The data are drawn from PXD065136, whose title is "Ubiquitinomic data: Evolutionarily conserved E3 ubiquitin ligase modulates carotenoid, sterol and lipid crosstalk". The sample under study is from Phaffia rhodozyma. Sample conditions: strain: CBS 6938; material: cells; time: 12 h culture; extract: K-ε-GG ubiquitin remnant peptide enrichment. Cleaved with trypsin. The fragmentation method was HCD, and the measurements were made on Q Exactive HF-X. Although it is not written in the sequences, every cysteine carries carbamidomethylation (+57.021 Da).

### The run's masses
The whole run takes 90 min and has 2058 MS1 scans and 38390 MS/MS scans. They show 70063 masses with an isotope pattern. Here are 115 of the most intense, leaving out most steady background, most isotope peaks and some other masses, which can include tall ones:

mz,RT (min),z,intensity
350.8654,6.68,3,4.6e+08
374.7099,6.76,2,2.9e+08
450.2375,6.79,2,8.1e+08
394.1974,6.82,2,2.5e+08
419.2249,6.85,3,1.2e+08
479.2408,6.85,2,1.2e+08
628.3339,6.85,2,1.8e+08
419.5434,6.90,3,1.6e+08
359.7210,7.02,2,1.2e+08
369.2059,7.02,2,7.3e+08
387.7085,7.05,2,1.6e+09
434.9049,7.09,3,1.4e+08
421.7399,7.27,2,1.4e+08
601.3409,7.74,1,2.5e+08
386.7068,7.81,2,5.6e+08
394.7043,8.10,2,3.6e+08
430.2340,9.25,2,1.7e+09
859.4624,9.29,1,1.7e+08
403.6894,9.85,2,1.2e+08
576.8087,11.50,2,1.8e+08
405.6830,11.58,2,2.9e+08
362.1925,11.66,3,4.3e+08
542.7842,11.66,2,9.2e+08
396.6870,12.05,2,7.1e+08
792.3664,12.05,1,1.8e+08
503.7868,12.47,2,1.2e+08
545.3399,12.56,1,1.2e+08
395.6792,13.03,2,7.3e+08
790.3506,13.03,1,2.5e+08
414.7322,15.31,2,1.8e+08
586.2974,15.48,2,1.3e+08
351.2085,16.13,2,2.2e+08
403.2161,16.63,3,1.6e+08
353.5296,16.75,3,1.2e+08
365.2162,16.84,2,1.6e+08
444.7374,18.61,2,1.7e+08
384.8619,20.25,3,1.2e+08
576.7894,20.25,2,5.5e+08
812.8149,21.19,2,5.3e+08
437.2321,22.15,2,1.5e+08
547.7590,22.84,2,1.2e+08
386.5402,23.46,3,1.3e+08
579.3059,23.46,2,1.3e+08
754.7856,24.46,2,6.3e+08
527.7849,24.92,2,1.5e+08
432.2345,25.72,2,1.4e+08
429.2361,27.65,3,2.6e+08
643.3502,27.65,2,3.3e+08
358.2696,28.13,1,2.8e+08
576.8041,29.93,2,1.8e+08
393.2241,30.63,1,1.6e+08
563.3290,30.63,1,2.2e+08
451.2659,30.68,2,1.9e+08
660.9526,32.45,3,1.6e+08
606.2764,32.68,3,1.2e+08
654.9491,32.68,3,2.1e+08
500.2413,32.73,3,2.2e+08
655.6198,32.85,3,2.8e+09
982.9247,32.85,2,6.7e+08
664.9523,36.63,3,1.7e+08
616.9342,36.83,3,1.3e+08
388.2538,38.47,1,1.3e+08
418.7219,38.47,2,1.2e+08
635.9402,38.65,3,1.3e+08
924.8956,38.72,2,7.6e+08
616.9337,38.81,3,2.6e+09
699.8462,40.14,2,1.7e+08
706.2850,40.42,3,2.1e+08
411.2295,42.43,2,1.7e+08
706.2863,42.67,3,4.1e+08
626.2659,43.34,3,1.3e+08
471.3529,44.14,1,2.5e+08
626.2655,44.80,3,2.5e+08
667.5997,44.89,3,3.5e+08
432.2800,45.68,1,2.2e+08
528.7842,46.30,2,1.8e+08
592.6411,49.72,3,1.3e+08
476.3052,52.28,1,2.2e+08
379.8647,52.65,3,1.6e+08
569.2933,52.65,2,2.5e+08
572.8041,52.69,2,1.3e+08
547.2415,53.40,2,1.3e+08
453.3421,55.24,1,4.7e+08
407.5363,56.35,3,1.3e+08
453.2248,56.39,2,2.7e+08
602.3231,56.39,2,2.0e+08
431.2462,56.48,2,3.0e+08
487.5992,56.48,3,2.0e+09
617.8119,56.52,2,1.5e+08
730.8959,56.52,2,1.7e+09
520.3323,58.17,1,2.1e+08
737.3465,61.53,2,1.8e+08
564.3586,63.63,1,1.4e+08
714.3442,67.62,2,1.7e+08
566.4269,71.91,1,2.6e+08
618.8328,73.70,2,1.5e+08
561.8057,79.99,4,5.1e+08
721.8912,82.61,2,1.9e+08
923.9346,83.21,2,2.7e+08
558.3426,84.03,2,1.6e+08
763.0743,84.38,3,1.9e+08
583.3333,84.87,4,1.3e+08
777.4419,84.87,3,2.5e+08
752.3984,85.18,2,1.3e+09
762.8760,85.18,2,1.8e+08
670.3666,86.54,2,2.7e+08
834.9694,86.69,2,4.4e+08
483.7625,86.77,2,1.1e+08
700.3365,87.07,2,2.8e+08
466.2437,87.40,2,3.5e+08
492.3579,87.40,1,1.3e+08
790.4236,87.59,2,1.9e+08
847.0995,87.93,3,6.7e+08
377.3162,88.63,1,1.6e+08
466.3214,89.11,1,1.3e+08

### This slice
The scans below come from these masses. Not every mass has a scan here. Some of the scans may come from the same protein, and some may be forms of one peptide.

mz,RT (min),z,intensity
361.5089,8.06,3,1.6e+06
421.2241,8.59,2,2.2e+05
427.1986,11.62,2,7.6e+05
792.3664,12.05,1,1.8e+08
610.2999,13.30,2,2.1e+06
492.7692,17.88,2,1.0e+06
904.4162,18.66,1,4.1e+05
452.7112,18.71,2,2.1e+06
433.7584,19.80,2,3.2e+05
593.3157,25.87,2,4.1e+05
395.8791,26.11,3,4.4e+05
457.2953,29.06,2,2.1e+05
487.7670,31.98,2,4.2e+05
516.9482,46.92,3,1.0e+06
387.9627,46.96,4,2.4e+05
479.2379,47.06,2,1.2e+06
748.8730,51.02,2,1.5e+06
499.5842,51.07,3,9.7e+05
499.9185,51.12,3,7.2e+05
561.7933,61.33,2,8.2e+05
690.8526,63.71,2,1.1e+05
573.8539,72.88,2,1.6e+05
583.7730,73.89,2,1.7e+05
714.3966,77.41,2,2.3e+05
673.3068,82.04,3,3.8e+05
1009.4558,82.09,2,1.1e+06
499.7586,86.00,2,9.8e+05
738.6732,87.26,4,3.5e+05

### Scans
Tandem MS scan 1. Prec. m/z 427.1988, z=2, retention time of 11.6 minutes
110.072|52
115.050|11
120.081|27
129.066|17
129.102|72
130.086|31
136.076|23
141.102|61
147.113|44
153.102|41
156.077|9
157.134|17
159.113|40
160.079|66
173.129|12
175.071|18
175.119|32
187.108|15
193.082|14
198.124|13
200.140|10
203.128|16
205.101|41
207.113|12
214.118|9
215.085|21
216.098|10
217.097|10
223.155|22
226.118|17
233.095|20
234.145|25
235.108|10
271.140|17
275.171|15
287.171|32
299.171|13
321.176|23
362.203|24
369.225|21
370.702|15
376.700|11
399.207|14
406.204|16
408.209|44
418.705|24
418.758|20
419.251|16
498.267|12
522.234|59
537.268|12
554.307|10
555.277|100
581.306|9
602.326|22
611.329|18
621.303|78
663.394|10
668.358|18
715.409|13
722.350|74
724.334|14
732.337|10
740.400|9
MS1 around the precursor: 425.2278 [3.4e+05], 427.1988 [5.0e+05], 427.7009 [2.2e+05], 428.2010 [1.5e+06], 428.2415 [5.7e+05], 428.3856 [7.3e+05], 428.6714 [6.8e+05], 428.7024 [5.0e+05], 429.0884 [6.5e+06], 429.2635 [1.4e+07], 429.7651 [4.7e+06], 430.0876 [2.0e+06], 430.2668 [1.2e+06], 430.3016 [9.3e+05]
Proposed sequence: MTVCSGAK, 99%
Fragment assignments:
ion	m/z
y1-H2O+	129.102
y1-NH3+	130.086
y1+	147.113
y2-H2O+	200.140
a2+	205.101
b2-H2O+	215.085
int SGA	216.098
b2+	233.095
y3+	275.171
y4+	362.203
y5+	522.234
y6+	621.303
y7+	722.350

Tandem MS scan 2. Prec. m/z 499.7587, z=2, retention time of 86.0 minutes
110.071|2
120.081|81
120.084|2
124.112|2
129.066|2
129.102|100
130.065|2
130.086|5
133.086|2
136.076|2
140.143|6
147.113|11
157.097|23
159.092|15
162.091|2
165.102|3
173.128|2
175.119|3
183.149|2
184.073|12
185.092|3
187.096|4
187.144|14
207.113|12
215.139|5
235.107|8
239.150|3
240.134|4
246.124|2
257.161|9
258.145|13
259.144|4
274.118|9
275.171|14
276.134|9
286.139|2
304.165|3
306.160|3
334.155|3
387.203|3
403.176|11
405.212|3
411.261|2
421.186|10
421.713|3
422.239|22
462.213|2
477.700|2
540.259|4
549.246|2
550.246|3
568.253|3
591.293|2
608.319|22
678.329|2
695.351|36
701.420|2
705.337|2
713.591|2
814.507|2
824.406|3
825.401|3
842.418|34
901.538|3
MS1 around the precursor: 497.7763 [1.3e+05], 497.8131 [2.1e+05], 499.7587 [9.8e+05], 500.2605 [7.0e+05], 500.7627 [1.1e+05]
Proposed sequence: GVFSWFQK, 99%
Fragment assignments:
ion	m/z
Imm-F	120.081
a2+	129.102
y1-NH3+	130.086
y1+	147.113
b2+	157.097
Imm-W	159.092
int FS-CO	207.113
int FS	235.107
int SW-CO	246.124
y2-H2O+	257.161
y2-NH3+	258.145
int SW	274.118
y2+	275.171
int FQ	276.134
b3+	304.165
int WF-CO	306.160
int WF	334.155
int FSW-H2O	403.176
y3-NH3+	405.212
int FSW	421.186
y6++	421.713
y3+	422.239
int WFQ	462.213
int SWFQ	549.246
int FSWF	568.253
y4-NH3+	591.293
y4+	608.319
y5-NH3+	678.329
y5+	695.351
y6-H2O+	824.406
y6+	842.418

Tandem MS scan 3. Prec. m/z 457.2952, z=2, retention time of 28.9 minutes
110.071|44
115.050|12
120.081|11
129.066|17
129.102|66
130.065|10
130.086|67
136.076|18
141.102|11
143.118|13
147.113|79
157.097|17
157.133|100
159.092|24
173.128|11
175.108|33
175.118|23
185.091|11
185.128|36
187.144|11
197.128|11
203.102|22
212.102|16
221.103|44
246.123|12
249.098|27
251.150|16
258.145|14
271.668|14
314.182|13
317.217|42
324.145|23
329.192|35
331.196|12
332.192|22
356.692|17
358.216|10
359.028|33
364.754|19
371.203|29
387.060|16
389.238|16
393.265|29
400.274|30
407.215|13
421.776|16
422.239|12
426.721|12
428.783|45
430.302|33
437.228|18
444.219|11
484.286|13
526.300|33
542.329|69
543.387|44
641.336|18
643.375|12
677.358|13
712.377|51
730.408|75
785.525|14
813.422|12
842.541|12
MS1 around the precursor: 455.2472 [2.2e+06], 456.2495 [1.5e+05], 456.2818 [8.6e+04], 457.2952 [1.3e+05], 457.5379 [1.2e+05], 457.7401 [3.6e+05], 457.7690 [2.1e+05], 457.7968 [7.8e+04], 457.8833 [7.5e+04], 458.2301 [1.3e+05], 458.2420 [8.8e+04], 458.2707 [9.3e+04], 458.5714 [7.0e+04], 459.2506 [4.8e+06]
Proposed sequence: AGK[GG]ILGIK, 99%
Fragment assignments:
ion	m/z
b2+	129.066
y1-H2O+	129.102
y1-NH3+	130.086
y1+	147.113
y3+	317.217
b3+	371.203
y6++	393.265
y7++	421.776
y4+	430.302
b4+	484.286
y5+	543.387
y6+	785.525
y7+	842.541
Likely also present: TTWHIEK, charge 2, m/z 457.74; its peaks: b2+ 203.102, y3+ 389.238, y4+ 526.300, y5+ 712.377, y6+ 813.422

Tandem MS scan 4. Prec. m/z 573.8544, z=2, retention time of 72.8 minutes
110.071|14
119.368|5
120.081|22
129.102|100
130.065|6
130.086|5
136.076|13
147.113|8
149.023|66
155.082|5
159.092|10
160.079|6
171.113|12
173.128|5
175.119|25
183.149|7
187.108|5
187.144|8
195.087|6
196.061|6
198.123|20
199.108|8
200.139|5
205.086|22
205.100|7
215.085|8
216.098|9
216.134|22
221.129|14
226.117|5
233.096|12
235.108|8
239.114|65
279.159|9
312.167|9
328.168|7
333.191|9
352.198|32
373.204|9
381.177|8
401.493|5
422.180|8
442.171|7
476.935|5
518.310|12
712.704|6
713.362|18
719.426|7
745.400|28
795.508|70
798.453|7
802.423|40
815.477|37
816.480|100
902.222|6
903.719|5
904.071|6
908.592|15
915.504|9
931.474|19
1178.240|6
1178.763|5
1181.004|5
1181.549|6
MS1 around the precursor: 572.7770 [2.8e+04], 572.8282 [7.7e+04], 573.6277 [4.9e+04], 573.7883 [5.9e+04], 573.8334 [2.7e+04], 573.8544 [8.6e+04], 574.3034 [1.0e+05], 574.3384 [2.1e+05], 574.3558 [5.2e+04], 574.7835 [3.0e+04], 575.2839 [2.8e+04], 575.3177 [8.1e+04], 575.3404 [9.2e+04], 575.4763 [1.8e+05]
Proposed sequence: THIPLSLIPR, 30%
Fragment assignments:
ion	m/z
Imm-H	110.071
y1+	175.119
b2+	239.114
b3+	352.198
y7+	795.508
y8+	908.592
Likely also present: MTIGPLISCR, charge 2, m/z 574.30; its peaks: b2+ 233.096, y3+ 422.180, y6+ 745.400, y7+ 802.423, y8+ 915.504

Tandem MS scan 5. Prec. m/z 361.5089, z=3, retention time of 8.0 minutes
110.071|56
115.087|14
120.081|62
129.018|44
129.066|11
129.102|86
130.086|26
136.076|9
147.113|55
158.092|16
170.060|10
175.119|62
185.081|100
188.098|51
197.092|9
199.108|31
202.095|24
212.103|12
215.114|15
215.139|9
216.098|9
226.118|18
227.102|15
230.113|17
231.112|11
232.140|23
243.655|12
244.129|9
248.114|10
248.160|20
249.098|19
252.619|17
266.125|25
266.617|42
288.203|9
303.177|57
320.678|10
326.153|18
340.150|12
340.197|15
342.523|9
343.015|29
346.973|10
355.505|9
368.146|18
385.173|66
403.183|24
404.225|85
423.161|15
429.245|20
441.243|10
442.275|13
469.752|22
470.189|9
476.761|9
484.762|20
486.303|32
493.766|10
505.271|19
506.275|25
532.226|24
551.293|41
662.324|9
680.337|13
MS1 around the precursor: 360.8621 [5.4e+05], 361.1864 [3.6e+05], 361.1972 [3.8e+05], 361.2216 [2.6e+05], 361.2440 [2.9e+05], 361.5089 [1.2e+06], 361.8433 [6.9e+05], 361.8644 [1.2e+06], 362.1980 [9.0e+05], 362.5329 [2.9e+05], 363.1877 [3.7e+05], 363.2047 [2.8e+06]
Proposed sequence: HQHEFTAGR, 99%
Fragment assignments:
ion	m/z
Imm-H	110.071
Imm-F	120.081
int AG	129.066
y1-NH3+	158.092
y1+	175.119
b3++	202.095
int TAG-H2O	212.103
y2-NH3+	215.114
int TAG	230.113
y2+	232.140
b2-H2O+	248.114
b2-NH3+	249.098
b2+	266.125
b4++	266.617
y3+	303.177
b5++	340.150
precursor-H2O+++	355.505
b3-H2O+	385.173
b3+	403.183
y4+	404.225
b4+	532.226
y5+	551.293
y6-H2O+	662.324
y6+	680.337

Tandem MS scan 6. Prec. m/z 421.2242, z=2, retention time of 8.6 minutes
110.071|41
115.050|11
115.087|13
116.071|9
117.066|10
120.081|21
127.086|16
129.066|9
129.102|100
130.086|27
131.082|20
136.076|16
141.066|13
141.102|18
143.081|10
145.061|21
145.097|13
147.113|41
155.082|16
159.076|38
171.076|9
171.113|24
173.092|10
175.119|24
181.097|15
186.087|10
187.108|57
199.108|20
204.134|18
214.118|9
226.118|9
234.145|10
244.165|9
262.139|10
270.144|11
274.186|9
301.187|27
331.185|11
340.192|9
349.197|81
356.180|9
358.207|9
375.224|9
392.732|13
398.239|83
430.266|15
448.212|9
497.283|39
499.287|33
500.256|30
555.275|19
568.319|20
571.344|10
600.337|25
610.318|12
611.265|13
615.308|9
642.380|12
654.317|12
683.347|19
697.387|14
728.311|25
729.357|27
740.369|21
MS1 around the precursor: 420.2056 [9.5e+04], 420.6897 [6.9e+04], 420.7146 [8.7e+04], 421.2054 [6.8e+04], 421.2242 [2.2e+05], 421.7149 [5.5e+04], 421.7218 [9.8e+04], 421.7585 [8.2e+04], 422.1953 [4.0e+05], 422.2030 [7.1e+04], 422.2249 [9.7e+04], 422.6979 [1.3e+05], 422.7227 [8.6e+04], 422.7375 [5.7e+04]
Proposed sequence: SGPTTPPGK, 99%
Fragment assignments:
ion	m/z
a2+	117.066
y1-H2O+	129.102
y1-NH3+	130.086
b2+	145.061
y1+	147.113
y2-NH3+	187.108
y2+	204.134
a3+	214.118
y3+	301.187
y7-H2O++	340.192
y7++	349.197
y4+	398.239
y5+	499.287
y6+	600.337
y7+	697.387

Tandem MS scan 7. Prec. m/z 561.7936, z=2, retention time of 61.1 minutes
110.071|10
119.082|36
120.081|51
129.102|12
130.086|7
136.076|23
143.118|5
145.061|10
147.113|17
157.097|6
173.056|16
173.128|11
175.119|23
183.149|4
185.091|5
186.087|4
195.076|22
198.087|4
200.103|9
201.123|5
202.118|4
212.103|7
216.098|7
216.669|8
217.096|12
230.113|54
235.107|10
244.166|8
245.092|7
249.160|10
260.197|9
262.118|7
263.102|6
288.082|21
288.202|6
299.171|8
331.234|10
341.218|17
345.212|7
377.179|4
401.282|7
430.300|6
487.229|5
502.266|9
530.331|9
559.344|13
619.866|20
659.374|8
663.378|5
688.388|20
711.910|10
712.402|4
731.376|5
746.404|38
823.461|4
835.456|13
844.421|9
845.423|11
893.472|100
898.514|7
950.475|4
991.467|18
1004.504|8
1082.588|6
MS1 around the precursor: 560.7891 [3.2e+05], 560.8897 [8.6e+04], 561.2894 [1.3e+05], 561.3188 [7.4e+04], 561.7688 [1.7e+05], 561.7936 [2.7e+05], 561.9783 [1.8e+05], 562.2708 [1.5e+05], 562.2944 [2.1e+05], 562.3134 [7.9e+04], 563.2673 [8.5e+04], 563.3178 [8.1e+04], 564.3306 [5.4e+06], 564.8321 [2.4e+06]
Proposed sequence: TQFSEELIR, 99%
Fragment assignments:
ion	m/z
Imm-F	120.081
y1+	175.119
a2+	202.118
b2-H2O+	212.103
b2+	230.113
y2+	288.202
b3+	377.179
y3+	401.282
y8-H2O++	502.266
y4+	530.331
y5+	659.374
y6+	746.404
y7+	893.472
y8-NH3+	1004.504
Likely also present: DGDFEEVALK, charge 2, m/z 561.77; its peaks: y1+ 147.113, b2+ 173.056, y2+ 260.197, b3+ 288.082, y3+ 331.234, y4+ 430.300, y5+ 559.344, y6+ 688.388, y7+ 835.456

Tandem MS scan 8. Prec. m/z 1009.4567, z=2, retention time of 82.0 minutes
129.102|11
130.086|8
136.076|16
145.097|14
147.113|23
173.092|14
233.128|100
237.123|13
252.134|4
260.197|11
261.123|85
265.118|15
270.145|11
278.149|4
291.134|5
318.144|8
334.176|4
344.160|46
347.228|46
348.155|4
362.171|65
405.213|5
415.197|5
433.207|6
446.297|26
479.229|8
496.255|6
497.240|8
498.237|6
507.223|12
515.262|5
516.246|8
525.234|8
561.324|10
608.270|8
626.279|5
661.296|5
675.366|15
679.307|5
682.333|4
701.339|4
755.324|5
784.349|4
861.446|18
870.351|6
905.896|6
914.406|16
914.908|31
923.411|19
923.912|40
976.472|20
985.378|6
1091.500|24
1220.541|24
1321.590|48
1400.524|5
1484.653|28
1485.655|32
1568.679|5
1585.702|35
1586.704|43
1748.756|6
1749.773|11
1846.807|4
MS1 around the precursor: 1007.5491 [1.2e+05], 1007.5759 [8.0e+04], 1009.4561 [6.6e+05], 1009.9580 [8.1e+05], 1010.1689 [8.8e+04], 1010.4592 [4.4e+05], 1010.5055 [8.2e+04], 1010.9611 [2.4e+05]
Proposed sequence: TAPYTYTEDDWNDVSIK, 99%
Fragment assignments:
ion	m/z
y1-H2O+	129.102
y1-NH3+	130.086
Imm-Y	136.076
a2+	145.097
y1+	147.113
b2+	173.092
int PY-CO	233.128
int YT-CO	237.123
b3-H2O+	252.134
y2+	260.197
int PY	261.123
int YT	265.118
b3+	270.145
int PYT-H2O	344.160
y3+	347.228
int PYT	362.171
a4+	405.213
b4-H2O+	415.197
b4+	433.207
y4+	446.297
b5-H2O+	516.246
int PYTY	525.234
y5+	561.324
int PYTYT	626.279
y11++	661.296
y6+	675.366
b6-H2O+	679.307
int PYTYTE	755.324
y13-H2O++	784.349
y7+	861.446
y15-H2O++	914.406
y15-H2O++ 13C	914.908
y15++	923.411
y15++ 13C	923.912
y8+	976.472
y9+	1091.500
y10+	1220.541
y11+	1321.590
y12+	1484.653
y12+ 13C	1485.655
y13-NH3+	1568.679
y13+	1585.702
y13+ 13C	1586.704
y14+	1748.756
y14+ 13C	1749.773

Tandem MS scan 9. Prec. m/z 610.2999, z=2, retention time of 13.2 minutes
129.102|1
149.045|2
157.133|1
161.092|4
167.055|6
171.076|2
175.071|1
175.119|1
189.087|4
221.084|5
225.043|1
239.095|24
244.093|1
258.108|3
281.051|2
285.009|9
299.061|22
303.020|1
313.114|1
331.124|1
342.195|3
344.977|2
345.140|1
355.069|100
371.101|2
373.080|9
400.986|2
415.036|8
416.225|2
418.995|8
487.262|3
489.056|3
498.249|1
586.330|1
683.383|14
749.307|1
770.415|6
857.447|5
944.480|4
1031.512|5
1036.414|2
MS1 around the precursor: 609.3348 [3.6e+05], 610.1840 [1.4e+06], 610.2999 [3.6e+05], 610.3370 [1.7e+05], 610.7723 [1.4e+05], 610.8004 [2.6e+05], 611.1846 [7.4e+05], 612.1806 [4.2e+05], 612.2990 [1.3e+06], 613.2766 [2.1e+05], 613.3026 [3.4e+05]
Proposed sequence: TSSSSSPVAGSPR, 99%
Fragment assignments:
ion	m/z
a2+	161.092
b2-H2O+	171.076
y1+	175.119
b2+	189.087
b3-H2O+	258.108
y7++	342.195
b4-H2O+	345.140
y4+	416.225
y5+	487.262
y6+	586.330
y7+	683.383
y8+	770.415
y9+	857.447
y10+	944.480
y11+	1031.512

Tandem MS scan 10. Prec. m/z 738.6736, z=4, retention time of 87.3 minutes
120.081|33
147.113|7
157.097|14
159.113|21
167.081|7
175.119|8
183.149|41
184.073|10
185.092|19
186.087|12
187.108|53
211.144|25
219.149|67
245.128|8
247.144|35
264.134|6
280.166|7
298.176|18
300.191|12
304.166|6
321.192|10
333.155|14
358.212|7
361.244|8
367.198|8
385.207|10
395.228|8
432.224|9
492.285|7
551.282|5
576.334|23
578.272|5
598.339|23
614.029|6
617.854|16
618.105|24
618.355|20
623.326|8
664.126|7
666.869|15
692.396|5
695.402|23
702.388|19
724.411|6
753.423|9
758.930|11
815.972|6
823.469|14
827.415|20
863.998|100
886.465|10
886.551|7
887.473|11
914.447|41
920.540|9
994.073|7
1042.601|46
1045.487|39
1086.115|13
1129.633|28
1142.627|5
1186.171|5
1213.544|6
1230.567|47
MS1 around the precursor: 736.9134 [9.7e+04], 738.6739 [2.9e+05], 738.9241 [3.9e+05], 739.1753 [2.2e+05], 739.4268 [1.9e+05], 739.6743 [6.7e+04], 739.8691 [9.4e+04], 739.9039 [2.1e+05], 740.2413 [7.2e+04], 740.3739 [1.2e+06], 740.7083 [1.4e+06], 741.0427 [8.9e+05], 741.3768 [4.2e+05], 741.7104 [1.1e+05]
Proposed sequence: SVLPSPISSPFLPLIAHPVCQRPALVR, 99%
Fragment assignments:
ion	m/z
Imm-F	120.081
int PS-CO	157.097
a2+	159.113
int PS-H2O	167.081
y1+	175.119
int LP-CO	183.149
int PS	185.092
b2+	187.108
int LP	211.144
int PF	245.128
int LPS-H2O	280.166
int LPS	298.176
b3+	300.191
int PFL	358.212
int SPIS	385.207
int LPSP	395.228
y15+++	576.334
y10++	598.339
y16+++	614.029
y11++	666.869
y18+++	695.402
y12++	702.388
y19+++	724.411
y20+++	753.423
y13++	758.930
y22+++	823.469
y15++	863.998
y16++	920.540
y17++	994.073
y18++	1042.601
y19++	1086.115
y20++	1129.633
y21++	1186.171
Likely also present: VFGQMSGFMMTLK, charge 2, m/z 738.86; its peaks: y1+ 147.113, b2+ 247.144, b3+ 304.166, y3+ 361.244, b4+ 432.224, y4+ 492.285, y5+ 623.326, y7+ 827.415, y8+ 914.447, y9+ 1045.487, y11+ 1230.567

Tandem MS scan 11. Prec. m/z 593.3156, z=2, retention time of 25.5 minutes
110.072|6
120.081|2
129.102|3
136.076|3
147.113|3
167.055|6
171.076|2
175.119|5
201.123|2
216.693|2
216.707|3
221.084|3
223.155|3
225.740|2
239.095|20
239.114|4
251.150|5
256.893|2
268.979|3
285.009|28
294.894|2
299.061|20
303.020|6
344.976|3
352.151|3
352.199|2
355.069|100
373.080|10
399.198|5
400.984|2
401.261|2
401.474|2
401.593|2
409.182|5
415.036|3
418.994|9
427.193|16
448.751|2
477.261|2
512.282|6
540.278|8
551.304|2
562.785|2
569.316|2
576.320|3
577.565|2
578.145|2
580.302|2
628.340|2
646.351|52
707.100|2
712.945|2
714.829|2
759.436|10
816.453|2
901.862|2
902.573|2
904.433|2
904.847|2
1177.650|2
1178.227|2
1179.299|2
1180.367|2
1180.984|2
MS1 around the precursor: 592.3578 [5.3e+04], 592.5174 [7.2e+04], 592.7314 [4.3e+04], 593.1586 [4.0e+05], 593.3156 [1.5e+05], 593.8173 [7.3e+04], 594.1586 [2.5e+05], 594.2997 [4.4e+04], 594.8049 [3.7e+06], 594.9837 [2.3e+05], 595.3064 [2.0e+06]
Proposed sequence: TSTHIPTVSSR, 90%
Fragment assignments:
ion	m/z
Imm-H	110.072
b2-H2O+	171.076
y1+	175.119
int THI	352.199
a4+	399.198
b4-H2O+	409.182
b4+	427.193
y8++	448.751
a5+	512.282
b5+	540.278
y6-H2O+	628.340
y6+	646.351
y7+	759.436

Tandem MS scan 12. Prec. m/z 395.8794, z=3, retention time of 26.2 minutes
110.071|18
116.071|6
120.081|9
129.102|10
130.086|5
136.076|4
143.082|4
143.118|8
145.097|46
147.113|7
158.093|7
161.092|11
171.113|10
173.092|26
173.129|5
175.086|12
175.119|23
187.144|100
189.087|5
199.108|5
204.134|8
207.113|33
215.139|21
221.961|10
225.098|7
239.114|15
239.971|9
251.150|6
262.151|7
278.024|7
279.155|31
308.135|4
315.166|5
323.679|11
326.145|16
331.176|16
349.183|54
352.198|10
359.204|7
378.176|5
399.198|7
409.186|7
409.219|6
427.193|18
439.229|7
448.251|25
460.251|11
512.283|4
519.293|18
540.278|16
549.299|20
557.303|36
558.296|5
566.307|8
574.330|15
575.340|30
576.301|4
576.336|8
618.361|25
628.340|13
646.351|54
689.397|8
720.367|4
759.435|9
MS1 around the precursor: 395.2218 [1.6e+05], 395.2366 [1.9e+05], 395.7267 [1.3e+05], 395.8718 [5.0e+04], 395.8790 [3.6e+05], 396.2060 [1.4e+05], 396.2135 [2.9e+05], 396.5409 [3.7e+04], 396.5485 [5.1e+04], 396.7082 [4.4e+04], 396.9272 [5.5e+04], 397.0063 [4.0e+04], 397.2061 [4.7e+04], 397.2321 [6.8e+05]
Same neutral mass as scan 11, at another charge. Recurring here: scan 11's b4+, b5+, y1+, y6+ and y7+.
Proposed sequence: TSTHIPTVSSR, 98%
Fragment assignments:
ion	m/z
Imm-H	110.071
y1-NH3+	158.093
a2+	161.092
y1+	175.119
b2+	189.087
y2+	262.151
int STH-H2O	308.135
y6-NH3++	315.166
y6++	323.679
int STH	326.145
y3-H2O+	331.176
y3+	349.183
int THI	352.198
a4+	399.198
b4-H2O+	409.186
b4+	427.193
int STHI	439.229
y4+	448.251
a5+	512.283
b5+	540.278
y5+	549.299
y6-H2O+	628.340
y6+	646.351
b7-H2O+	720.367
y7+	759.435

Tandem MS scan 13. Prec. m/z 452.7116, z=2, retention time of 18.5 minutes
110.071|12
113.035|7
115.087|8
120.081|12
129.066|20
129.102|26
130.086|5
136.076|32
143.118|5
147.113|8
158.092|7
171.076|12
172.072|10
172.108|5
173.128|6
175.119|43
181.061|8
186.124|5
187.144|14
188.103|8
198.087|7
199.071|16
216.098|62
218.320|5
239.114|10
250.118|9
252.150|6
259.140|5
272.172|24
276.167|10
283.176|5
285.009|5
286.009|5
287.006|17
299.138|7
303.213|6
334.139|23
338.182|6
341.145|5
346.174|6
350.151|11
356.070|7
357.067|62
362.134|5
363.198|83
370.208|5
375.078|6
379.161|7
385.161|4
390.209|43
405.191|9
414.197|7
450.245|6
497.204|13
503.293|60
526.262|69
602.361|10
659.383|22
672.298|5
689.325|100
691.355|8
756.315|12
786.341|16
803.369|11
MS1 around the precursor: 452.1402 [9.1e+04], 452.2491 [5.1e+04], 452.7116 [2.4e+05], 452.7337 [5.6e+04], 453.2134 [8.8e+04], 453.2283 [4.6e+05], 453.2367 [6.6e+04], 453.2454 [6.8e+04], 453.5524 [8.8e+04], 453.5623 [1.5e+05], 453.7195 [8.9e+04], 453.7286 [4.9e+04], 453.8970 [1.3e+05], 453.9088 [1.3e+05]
Proposed sequence: TNYYSTR, 99%
Fragment assignments:
ion	m/z
Imm-Y	136.076
y1-NH3+	158.092
y1+	175.119
a2+	188.103
b2-H2O+	198.087
b2-NH3+	199.071
b2+	216.098
y2-NH3+	259.140
y2+	276.167
y3-NH3+	346.174
b3-NH3+	362.134
y3+	363.198
b3+	379.161
y4+	526.262
y5-NH3+	672.298
y5+	689.325
y6-NH3+	786.341
y6+	803.369

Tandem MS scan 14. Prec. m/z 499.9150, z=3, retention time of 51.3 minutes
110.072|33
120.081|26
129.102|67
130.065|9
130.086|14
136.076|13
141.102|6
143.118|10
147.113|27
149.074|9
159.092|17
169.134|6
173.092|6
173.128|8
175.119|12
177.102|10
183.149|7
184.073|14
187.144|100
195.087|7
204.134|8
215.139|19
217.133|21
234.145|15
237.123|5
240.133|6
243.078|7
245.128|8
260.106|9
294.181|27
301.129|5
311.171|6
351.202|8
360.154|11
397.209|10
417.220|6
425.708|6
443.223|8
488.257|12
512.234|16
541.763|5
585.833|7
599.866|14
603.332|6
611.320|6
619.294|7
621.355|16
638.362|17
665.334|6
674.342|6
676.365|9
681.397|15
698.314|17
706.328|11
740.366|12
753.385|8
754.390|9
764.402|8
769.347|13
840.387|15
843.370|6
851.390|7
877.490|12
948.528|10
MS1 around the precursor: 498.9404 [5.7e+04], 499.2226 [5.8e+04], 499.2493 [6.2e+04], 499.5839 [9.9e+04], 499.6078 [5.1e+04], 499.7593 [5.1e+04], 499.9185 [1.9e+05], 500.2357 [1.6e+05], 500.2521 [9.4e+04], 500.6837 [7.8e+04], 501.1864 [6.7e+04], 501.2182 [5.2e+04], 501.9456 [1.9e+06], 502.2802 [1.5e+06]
Proposed sequence: TLAEK[GG]AAWDYSK at M+1, 90%
Fragment assignments:
ion	m/z
y1-H2O+	129.102
y1-NH3+	130.086
Imm-Y	136.076
y1+	147.113
Imm-W	159.092
a2+	187.144
b2+	215.139
y2+	234.145
y3+	397.209
int AEK[GG]	443.223
y4+	512.234
y8++	541.763
y5+	698.314
y6+	769.347
y7+	840.387

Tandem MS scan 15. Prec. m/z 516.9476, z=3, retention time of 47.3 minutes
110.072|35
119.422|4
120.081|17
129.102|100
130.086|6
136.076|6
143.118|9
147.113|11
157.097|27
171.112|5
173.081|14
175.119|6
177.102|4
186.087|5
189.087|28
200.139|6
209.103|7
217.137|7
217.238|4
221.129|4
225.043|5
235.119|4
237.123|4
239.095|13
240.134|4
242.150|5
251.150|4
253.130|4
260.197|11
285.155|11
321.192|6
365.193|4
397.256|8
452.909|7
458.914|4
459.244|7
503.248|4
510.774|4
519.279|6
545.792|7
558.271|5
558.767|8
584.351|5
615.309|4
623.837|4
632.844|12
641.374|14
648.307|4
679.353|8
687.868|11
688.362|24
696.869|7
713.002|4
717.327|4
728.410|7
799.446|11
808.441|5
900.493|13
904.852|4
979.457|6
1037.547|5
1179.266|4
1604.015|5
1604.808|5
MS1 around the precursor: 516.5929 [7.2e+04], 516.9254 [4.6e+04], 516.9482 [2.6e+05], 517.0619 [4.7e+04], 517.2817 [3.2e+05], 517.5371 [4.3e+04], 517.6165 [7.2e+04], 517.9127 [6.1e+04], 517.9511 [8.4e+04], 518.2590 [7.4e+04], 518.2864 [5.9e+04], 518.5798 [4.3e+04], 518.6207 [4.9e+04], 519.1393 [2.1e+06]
Proposed sequence: GVQGVAHTASPFHLK, 99%
Fragment assignments:
ion	m/z
Imm-H	110.072
Imm-F	120.081
a2+	129.102
y1-NH3+	130.086
int VA-CO	143.118
y1+	147.113
b2+	157.097
int VA	171.112
int QG	186.087
int AH	209.103
int HL	251.150
y2+	260.197
b3+	285.155
y5++	321.192
int GVAH	365.193
y3+	397.256
y9++	519.279
y10-H2O++	545.792
y12-H2O++	623.837
y12++	632.844
y5+	641.374
y13-H2O++	687.868
y13-NH3++	688.362
y13++	696.869
y6+	728.410
y7+	799.446
y8+	900.493
y9+	1037.547

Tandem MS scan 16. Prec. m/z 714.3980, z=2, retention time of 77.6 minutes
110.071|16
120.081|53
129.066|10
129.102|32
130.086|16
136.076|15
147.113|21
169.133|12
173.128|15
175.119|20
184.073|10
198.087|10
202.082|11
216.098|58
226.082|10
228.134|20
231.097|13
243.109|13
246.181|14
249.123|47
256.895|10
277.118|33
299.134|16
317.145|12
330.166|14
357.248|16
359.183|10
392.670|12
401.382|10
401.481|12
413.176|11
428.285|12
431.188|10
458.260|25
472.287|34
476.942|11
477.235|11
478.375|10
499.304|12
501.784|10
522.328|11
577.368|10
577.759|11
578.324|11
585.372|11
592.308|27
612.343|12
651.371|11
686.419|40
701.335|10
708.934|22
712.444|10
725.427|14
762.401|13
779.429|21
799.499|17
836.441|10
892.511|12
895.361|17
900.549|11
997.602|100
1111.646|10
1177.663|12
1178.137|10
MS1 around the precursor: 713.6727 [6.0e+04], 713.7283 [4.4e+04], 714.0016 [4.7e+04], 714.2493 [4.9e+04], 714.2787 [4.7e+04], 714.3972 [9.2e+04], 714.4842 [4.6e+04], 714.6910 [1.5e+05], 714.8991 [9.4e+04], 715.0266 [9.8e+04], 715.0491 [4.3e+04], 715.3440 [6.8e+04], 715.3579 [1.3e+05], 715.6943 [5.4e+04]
Proposed sequence: TNTNPTITLPSLR, 99%
Fragment assignments:
ion	m/z
y1+	175.119
b2-H2O+	198.087
b2+	216.098
b3-H2O+	299.134
b3+	317.145
b4-H2O+	413.176
b4+	431.188
y4+	472.287
y9++	499.304
y5+	585.372
y6+	686.419
y7+	799.499
y8+	900.549
y9+	997.602
y10+	1111.646

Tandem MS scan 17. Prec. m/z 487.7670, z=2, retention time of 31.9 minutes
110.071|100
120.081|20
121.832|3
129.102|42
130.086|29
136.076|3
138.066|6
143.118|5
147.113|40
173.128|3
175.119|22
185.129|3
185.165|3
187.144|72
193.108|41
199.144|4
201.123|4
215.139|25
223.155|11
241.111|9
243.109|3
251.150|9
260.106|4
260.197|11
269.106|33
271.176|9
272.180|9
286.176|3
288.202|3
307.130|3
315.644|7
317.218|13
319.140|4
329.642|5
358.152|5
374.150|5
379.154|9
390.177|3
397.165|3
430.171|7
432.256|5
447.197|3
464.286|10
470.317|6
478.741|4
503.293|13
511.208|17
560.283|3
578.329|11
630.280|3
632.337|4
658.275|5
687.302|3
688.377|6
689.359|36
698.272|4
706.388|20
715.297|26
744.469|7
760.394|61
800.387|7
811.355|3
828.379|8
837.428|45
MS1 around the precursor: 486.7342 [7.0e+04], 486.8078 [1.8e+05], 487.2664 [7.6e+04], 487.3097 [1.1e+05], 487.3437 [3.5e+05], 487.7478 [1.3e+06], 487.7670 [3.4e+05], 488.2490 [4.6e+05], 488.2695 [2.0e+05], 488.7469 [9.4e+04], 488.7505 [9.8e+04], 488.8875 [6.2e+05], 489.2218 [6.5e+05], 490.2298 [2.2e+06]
Proposed sequence: TLAGEAGISR, 98%
Fragment assignments:
ion	m/z
y1+	175.119
a2+	187.144
b2+	215.139
b3+	286.176
y4+	432.256
y5+	503.293
y6+	632.337
y7+	689.359
y8+	760.394
Likely also present: HMQNFGLK, charge 2, m/z 487.75; its peaks: y1+ 147.113, y2+ 260.197, b2+ 269.106, y3+ 317.218, b3+ 397.165, y4+ 464.286, b4+ 511.208, y5+ 578.329, b5+ 658.275, y6+ 706.388, b6+ 715.297, b7+ 828.379, y7+ 837.428

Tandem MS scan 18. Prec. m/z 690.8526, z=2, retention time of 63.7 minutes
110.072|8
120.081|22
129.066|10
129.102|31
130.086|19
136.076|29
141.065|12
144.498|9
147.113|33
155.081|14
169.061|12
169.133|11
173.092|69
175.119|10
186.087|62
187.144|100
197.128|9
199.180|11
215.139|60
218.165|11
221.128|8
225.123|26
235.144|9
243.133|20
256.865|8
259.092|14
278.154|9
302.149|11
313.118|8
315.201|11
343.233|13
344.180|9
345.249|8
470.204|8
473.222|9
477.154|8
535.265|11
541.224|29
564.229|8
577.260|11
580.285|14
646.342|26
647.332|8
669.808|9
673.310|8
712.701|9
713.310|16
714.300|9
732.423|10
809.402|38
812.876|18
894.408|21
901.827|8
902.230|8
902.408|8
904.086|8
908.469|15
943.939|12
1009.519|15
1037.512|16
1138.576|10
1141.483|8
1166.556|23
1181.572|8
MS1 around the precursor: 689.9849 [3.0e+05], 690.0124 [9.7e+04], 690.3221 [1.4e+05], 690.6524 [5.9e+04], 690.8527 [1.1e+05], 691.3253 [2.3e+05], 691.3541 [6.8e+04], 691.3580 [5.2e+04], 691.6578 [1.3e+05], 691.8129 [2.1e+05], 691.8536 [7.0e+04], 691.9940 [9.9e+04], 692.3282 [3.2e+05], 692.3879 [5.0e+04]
Proposed sequence: TLEEVYGEDVVK, 90%
Fragment assignments:
ion	m/z
y1-H2O+	129.102
y1-NH3+	130.086
Imm-Y	136.076
y1+	147.113
a2+	187.144
b2-H2O+	197.128
b2+	215.139
b3+	344.180
y3+	345.249
b4+	473.222
y6+	646.342
y7+	809.402
y8+	908.469
y9+	1037.512
y10+	1166.556

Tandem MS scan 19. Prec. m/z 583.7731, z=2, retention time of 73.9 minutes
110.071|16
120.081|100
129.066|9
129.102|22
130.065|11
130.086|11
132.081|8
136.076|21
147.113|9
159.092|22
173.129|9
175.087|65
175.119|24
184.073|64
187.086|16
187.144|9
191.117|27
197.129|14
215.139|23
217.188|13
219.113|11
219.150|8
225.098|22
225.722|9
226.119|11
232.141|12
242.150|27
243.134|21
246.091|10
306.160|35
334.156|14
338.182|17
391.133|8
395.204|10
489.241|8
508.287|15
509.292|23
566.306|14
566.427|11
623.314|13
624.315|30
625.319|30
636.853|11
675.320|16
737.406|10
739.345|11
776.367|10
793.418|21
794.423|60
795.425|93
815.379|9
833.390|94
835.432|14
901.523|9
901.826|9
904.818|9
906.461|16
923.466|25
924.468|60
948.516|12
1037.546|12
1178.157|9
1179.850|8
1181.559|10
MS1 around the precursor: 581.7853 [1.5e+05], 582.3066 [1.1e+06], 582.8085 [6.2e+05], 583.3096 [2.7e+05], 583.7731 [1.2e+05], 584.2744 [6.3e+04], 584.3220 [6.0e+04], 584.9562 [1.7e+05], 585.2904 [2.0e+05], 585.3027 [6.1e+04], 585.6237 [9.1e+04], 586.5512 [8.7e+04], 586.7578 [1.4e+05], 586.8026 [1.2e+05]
Proposed sequence: FWGTWENAR, 99%
Fragment assignments:
ion	m/z
Imm-F	120.081
Imm-W	159.092
y1+	175.119
a2+	306.160
b2+	334.156
y4+	489.241
y5+	675.320
y6+	776.367
y7-H2O+	815.379
y7+	833.390
Likely also present: GALEGIDLYGR, charge 2, m/z 582.31; its peaks: b2+ 129.066, y2+ 232.141, b3+ 242.150, y3+ 395.204, y4+ 508.287, y5+ 623.314, y7+ 793.418

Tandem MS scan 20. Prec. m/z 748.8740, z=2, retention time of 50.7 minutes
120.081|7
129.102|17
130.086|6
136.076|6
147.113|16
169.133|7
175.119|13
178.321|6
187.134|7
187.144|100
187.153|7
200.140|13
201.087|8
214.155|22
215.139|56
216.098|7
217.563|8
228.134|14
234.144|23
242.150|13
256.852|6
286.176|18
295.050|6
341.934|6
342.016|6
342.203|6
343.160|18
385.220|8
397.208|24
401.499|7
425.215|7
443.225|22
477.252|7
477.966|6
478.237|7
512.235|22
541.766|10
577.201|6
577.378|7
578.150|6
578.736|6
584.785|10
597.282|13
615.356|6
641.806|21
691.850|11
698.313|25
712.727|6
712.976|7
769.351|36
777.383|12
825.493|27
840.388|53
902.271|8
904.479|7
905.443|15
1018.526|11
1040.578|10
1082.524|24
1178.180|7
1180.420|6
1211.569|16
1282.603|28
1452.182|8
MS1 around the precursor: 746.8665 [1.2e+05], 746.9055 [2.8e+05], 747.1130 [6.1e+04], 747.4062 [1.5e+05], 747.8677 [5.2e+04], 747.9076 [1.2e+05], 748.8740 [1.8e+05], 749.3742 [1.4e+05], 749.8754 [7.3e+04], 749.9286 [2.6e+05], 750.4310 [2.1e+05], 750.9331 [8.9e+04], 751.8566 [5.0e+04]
Proposed sequence: TLAEK[GG]AAWDYSK, 99%
Fragment assignments:
ion	m/z
y1-H2O+	129.102
y1-NH3+	130.086
Imm-Y	136.076
y1+	147.113
a2+	187.144
int AE	201.087
b2+	215.139
y2+	234.144
b3+	286.176
int K[GG]AA	385.220
y3+	397.208
int AEK[GG]-H2O	425.215
int AEK[GG]	443.225
y4+	512.235
y8++	541.766
y9-H2O++	597.282
y10++	641.806
y5+	698.313
y6+	769.351
y7+	840.388
y8+	1082.524
y9+	1211.569
y10+	1282.603

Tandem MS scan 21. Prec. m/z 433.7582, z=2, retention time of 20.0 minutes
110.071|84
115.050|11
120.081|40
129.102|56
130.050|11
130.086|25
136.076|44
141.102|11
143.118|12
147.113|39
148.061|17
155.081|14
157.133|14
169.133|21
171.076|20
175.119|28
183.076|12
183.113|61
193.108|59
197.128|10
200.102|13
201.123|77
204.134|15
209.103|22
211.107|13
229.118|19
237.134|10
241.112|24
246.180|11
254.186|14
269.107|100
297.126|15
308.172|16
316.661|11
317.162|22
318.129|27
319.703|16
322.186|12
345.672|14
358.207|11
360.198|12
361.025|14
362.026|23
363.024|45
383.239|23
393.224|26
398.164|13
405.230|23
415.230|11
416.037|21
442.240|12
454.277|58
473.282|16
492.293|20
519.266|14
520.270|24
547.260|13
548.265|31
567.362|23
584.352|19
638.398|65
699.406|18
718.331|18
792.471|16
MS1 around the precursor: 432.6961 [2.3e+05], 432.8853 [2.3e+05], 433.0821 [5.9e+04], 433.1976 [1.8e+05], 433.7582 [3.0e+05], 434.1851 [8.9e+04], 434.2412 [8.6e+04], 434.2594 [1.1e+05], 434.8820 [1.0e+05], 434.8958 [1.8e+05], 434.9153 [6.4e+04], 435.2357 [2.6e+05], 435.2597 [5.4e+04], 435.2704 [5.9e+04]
Proposed sequence: EVALAHVK, 99%
Fragment assignments:
ion	m/z
Imm-H	110.071
y1-H2O+	129.102
y1-NH3+	130.086
y1+	147.113
a2+	201.123
b2-H2O+	211.107
b2+	229.118
y2+	246.180
int AHV	308.172
y6++	319.703
int LAH	322.186
y3+	383.239
int ALAH	393.224
y4+	454.277
y5+	567.362
y6+	638.398

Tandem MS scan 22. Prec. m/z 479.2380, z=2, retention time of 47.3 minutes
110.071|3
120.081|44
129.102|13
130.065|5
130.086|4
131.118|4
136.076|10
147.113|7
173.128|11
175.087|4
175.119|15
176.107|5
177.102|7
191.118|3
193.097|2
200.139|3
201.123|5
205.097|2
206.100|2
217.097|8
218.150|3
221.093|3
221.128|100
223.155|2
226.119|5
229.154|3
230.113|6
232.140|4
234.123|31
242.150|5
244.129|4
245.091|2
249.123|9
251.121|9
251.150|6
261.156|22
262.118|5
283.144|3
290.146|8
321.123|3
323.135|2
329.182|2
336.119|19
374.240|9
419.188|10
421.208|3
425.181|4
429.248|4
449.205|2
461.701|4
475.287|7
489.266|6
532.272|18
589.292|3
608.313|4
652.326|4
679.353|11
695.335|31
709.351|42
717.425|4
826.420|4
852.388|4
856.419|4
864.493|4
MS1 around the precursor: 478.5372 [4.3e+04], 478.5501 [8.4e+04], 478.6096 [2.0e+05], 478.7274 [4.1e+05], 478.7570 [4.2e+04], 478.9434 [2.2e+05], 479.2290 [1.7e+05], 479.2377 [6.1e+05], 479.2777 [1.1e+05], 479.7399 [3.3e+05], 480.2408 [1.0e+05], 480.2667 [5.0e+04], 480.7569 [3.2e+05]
Proposed sequence: TFGYDINK, 99%
Fragment assignments:
ion	m/z
Imm-F	120.081
y1-H2O+	129.102
y1-NH3+	130.086
Imm-Y	136.076
y1+	147.113
int FG-CO	177.102
int GY-CO	193.097
int FG	205.097
int GY	221.093
a2+	221.128
y2-NH3+	244.129
b2+	249.123
y2+	261.156
int GYD	336.119
y3+	374.240
int GYDI	449.205
y4+	489.266
y5+	652.326
y6+	709.351
y7+	856.419
Likely also present: NFYIEDR, charge 2, m/z 478.73; its peaks: y1+ 175.119, b2+ 262.118, y2+ 290.146, y3+ 419.188, b3+ 425.181, y4+ 532.272, y5+ 695.335

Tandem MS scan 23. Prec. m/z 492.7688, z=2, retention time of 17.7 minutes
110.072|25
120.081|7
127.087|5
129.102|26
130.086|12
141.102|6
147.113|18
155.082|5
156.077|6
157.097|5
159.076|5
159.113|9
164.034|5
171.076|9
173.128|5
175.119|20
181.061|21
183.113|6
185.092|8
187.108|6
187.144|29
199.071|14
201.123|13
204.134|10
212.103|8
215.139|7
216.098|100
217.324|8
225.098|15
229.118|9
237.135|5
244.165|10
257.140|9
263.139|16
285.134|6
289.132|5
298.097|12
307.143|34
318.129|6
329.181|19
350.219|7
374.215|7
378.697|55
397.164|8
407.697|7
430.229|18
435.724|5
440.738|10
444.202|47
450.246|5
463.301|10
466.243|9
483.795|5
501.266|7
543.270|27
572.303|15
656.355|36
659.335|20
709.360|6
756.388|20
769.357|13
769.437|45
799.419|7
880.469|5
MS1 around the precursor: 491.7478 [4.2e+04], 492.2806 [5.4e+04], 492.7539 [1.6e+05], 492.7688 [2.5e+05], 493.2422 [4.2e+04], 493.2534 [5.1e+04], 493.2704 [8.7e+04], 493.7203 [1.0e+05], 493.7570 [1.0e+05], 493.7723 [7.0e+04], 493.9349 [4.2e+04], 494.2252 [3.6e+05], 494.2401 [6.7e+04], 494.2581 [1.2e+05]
Proposed sequence: SQLLVHCK, 99%
Fragment assignments:
ion	m/z
Imm-H	110.072
y1-H2O+	129.102
y1-NH3+	130.086
y1+	147.113
b2-NH3+	199.071
b2+	216.098
int VH	237.135
y2-H2O+	289.132
int HC	298.097
y2+	307.143
b3+	329.181
int LVH	350.219
int VHC	397.164
y7-NH3++	440.738
y3+	444.202
int LLVH	463.301
y4+	543.270
y5+	656.355
y6+	769.437
y7-NH3+	880.469

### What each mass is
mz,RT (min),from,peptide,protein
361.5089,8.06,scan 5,HQHEFTAGR,Ubiquitin-protein ligase molybdopterin-converting factor (A0A0F7SIN1)
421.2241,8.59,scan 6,SGPTTPPGK,Endoplasmic reticulum junction formation protein lunapark (A0A0F7SMG7)
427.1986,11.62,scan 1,MTVCSGAK,D-lactaldehyde dehydrogenase (A0A0F7SJ12)
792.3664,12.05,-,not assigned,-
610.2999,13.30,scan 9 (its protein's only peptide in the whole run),TSSSSSPVAGSPR,Uncharacterized protein (A0A0F7SPV9) (rests on one peptide)
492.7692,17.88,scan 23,SQLLVHCK,Ubiquitin-protein ligase molybdopterin-converting factor (A0A0F7SIN1)
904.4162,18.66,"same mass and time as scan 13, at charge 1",TNYYSTR,Endoplasmic reticulum junction formation protein lunapark (A0A0F7SMG7)
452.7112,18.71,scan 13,TNYYSTR,Endoplasmic reticulum junction formation protein lunapark (A0A0F7SMG7)
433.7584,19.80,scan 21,EVALAHVK,D-lactaldehyde dehydrogenase (A0A0F7SJ12)
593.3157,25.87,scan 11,TSTHIPTVSSR,Nuclear pore complex protein (A0A0F7SM88)
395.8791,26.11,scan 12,TSTHIPTVSSR,Nuclear pore complex protein (A0A0F7SM88)
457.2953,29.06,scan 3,AGK[GG]ILGIK,D-lactaldehyde dehydrogenase (A0A0F7SJ12)
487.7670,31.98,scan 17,TLAGEAGISR,Nuclear pore complex protein (A0A0F7SM88)
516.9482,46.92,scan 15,GVQGVAHTASPFHLK,D-lactaldehyde dehydrogenase (A0A0F7SJ12)
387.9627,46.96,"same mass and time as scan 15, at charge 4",GVQGVAHTASPFHLK,D-lactaldehyde dehydrogenase (A0A0F7SJ12)
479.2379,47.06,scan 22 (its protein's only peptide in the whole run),TFGYDINK,Uncharacterized protein (A0A0F7SQ49) (rests on one peptide)
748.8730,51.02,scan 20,TLAEK[GG]AAWDYSK,D-lactaldehyde dehydrogenase (A0A0F7SJ12)
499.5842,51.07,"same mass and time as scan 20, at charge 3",TLAEK[GG]AAWDYSK,D-lactaldehyde dehydrogenase (A0A0F7SJ12)
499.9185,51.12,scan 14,TLAEK[GG]AAWDYSK at M+1,D-lactaldehyde dehydrogenase (A0A0F7SJ12)
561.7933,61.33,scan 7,TQFSEELIR,Ubiquitin-protein ligase molybdopterin-converting factor (A0A0F7SIN1)
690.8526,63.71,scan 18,TLEEVYGEDVVK,Ubiquitin-protein ligase molybdopterin-converting factor (A0A0F7SIN1)
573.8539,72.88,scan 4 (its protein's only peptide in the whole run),THIPLSLIPR (only a guess),"EF-hand domain pair (A0A0F7SUF3), if the peptide is right (rests on one peptide)"
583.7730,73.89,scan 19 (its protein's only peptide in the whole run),FWGTWENAR,"NADH-ubiquinone oxidoreductase, 21kDa subunit, N-terminal (A0A0F7SE56) (rests on one peptide)"
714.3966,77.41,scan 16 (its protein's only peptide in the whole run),TNTNPTITLPSLR,"Zinc finger, MYND-type (A0A0F7SFT9) (rests on one peptide)"
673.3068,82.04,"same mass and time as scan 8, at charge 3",TAPYTYTEDDWNDVSIK,D-lactaldehyde dehydrogenase (A0A0F7SJ12)
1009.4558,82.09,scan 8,TAPYTYTEDDWNDVSIK,D-lactaldehyde dehydrogenase (A0A0F7SJ12)
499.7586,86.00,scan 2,GVFSWFQK,Endoplasmic reticulum junction formation protein lunapark (A0A0F7SMG7)
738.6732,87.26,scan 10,SVLPSPISSPFLPLIAHPVCQRPALVR,Ubiquitin-protein ligase molybdopterin-converting factor (A0A0F7SIN1)

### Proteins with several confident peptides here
- Scans 1, 3, 8, 14, 15, 20 and 21: 6 peptides of D-lactaldehyde dehydrogenase (A0A0F7SJ12, Phaffia rhodozyma). These scans cover residues 80-94, 140-156, 176-187, 249-256 and 311-326 of its 346 residues.
- Scans 2, 6 and 13: 3 peptides of Endoplasmic reticulum junction formation protein lunapark (A0A0F7SMG7, Phaffia rhodozyma). These scans cover residues 2-9, 150-156 and 357-365 of its 387 residues.
- Scans 5, 7, 10, 18 and 23: 5 peptides of Ubiquitin-protein ligase molybdopterin-converting factor (A0A0F7SIN1, Phaffia rhodozyma). These scans cover residues 109-117, 243-250, 425-451 and 474-494 of its 515 residues.
- Scans 11, 12 and 17: 2 peptides of Nuclear pore complex protein (A0A0F7SM88, Phaffia rhodozyma). These scans cover residues 103-112 and 204-214 of its 1131 residues.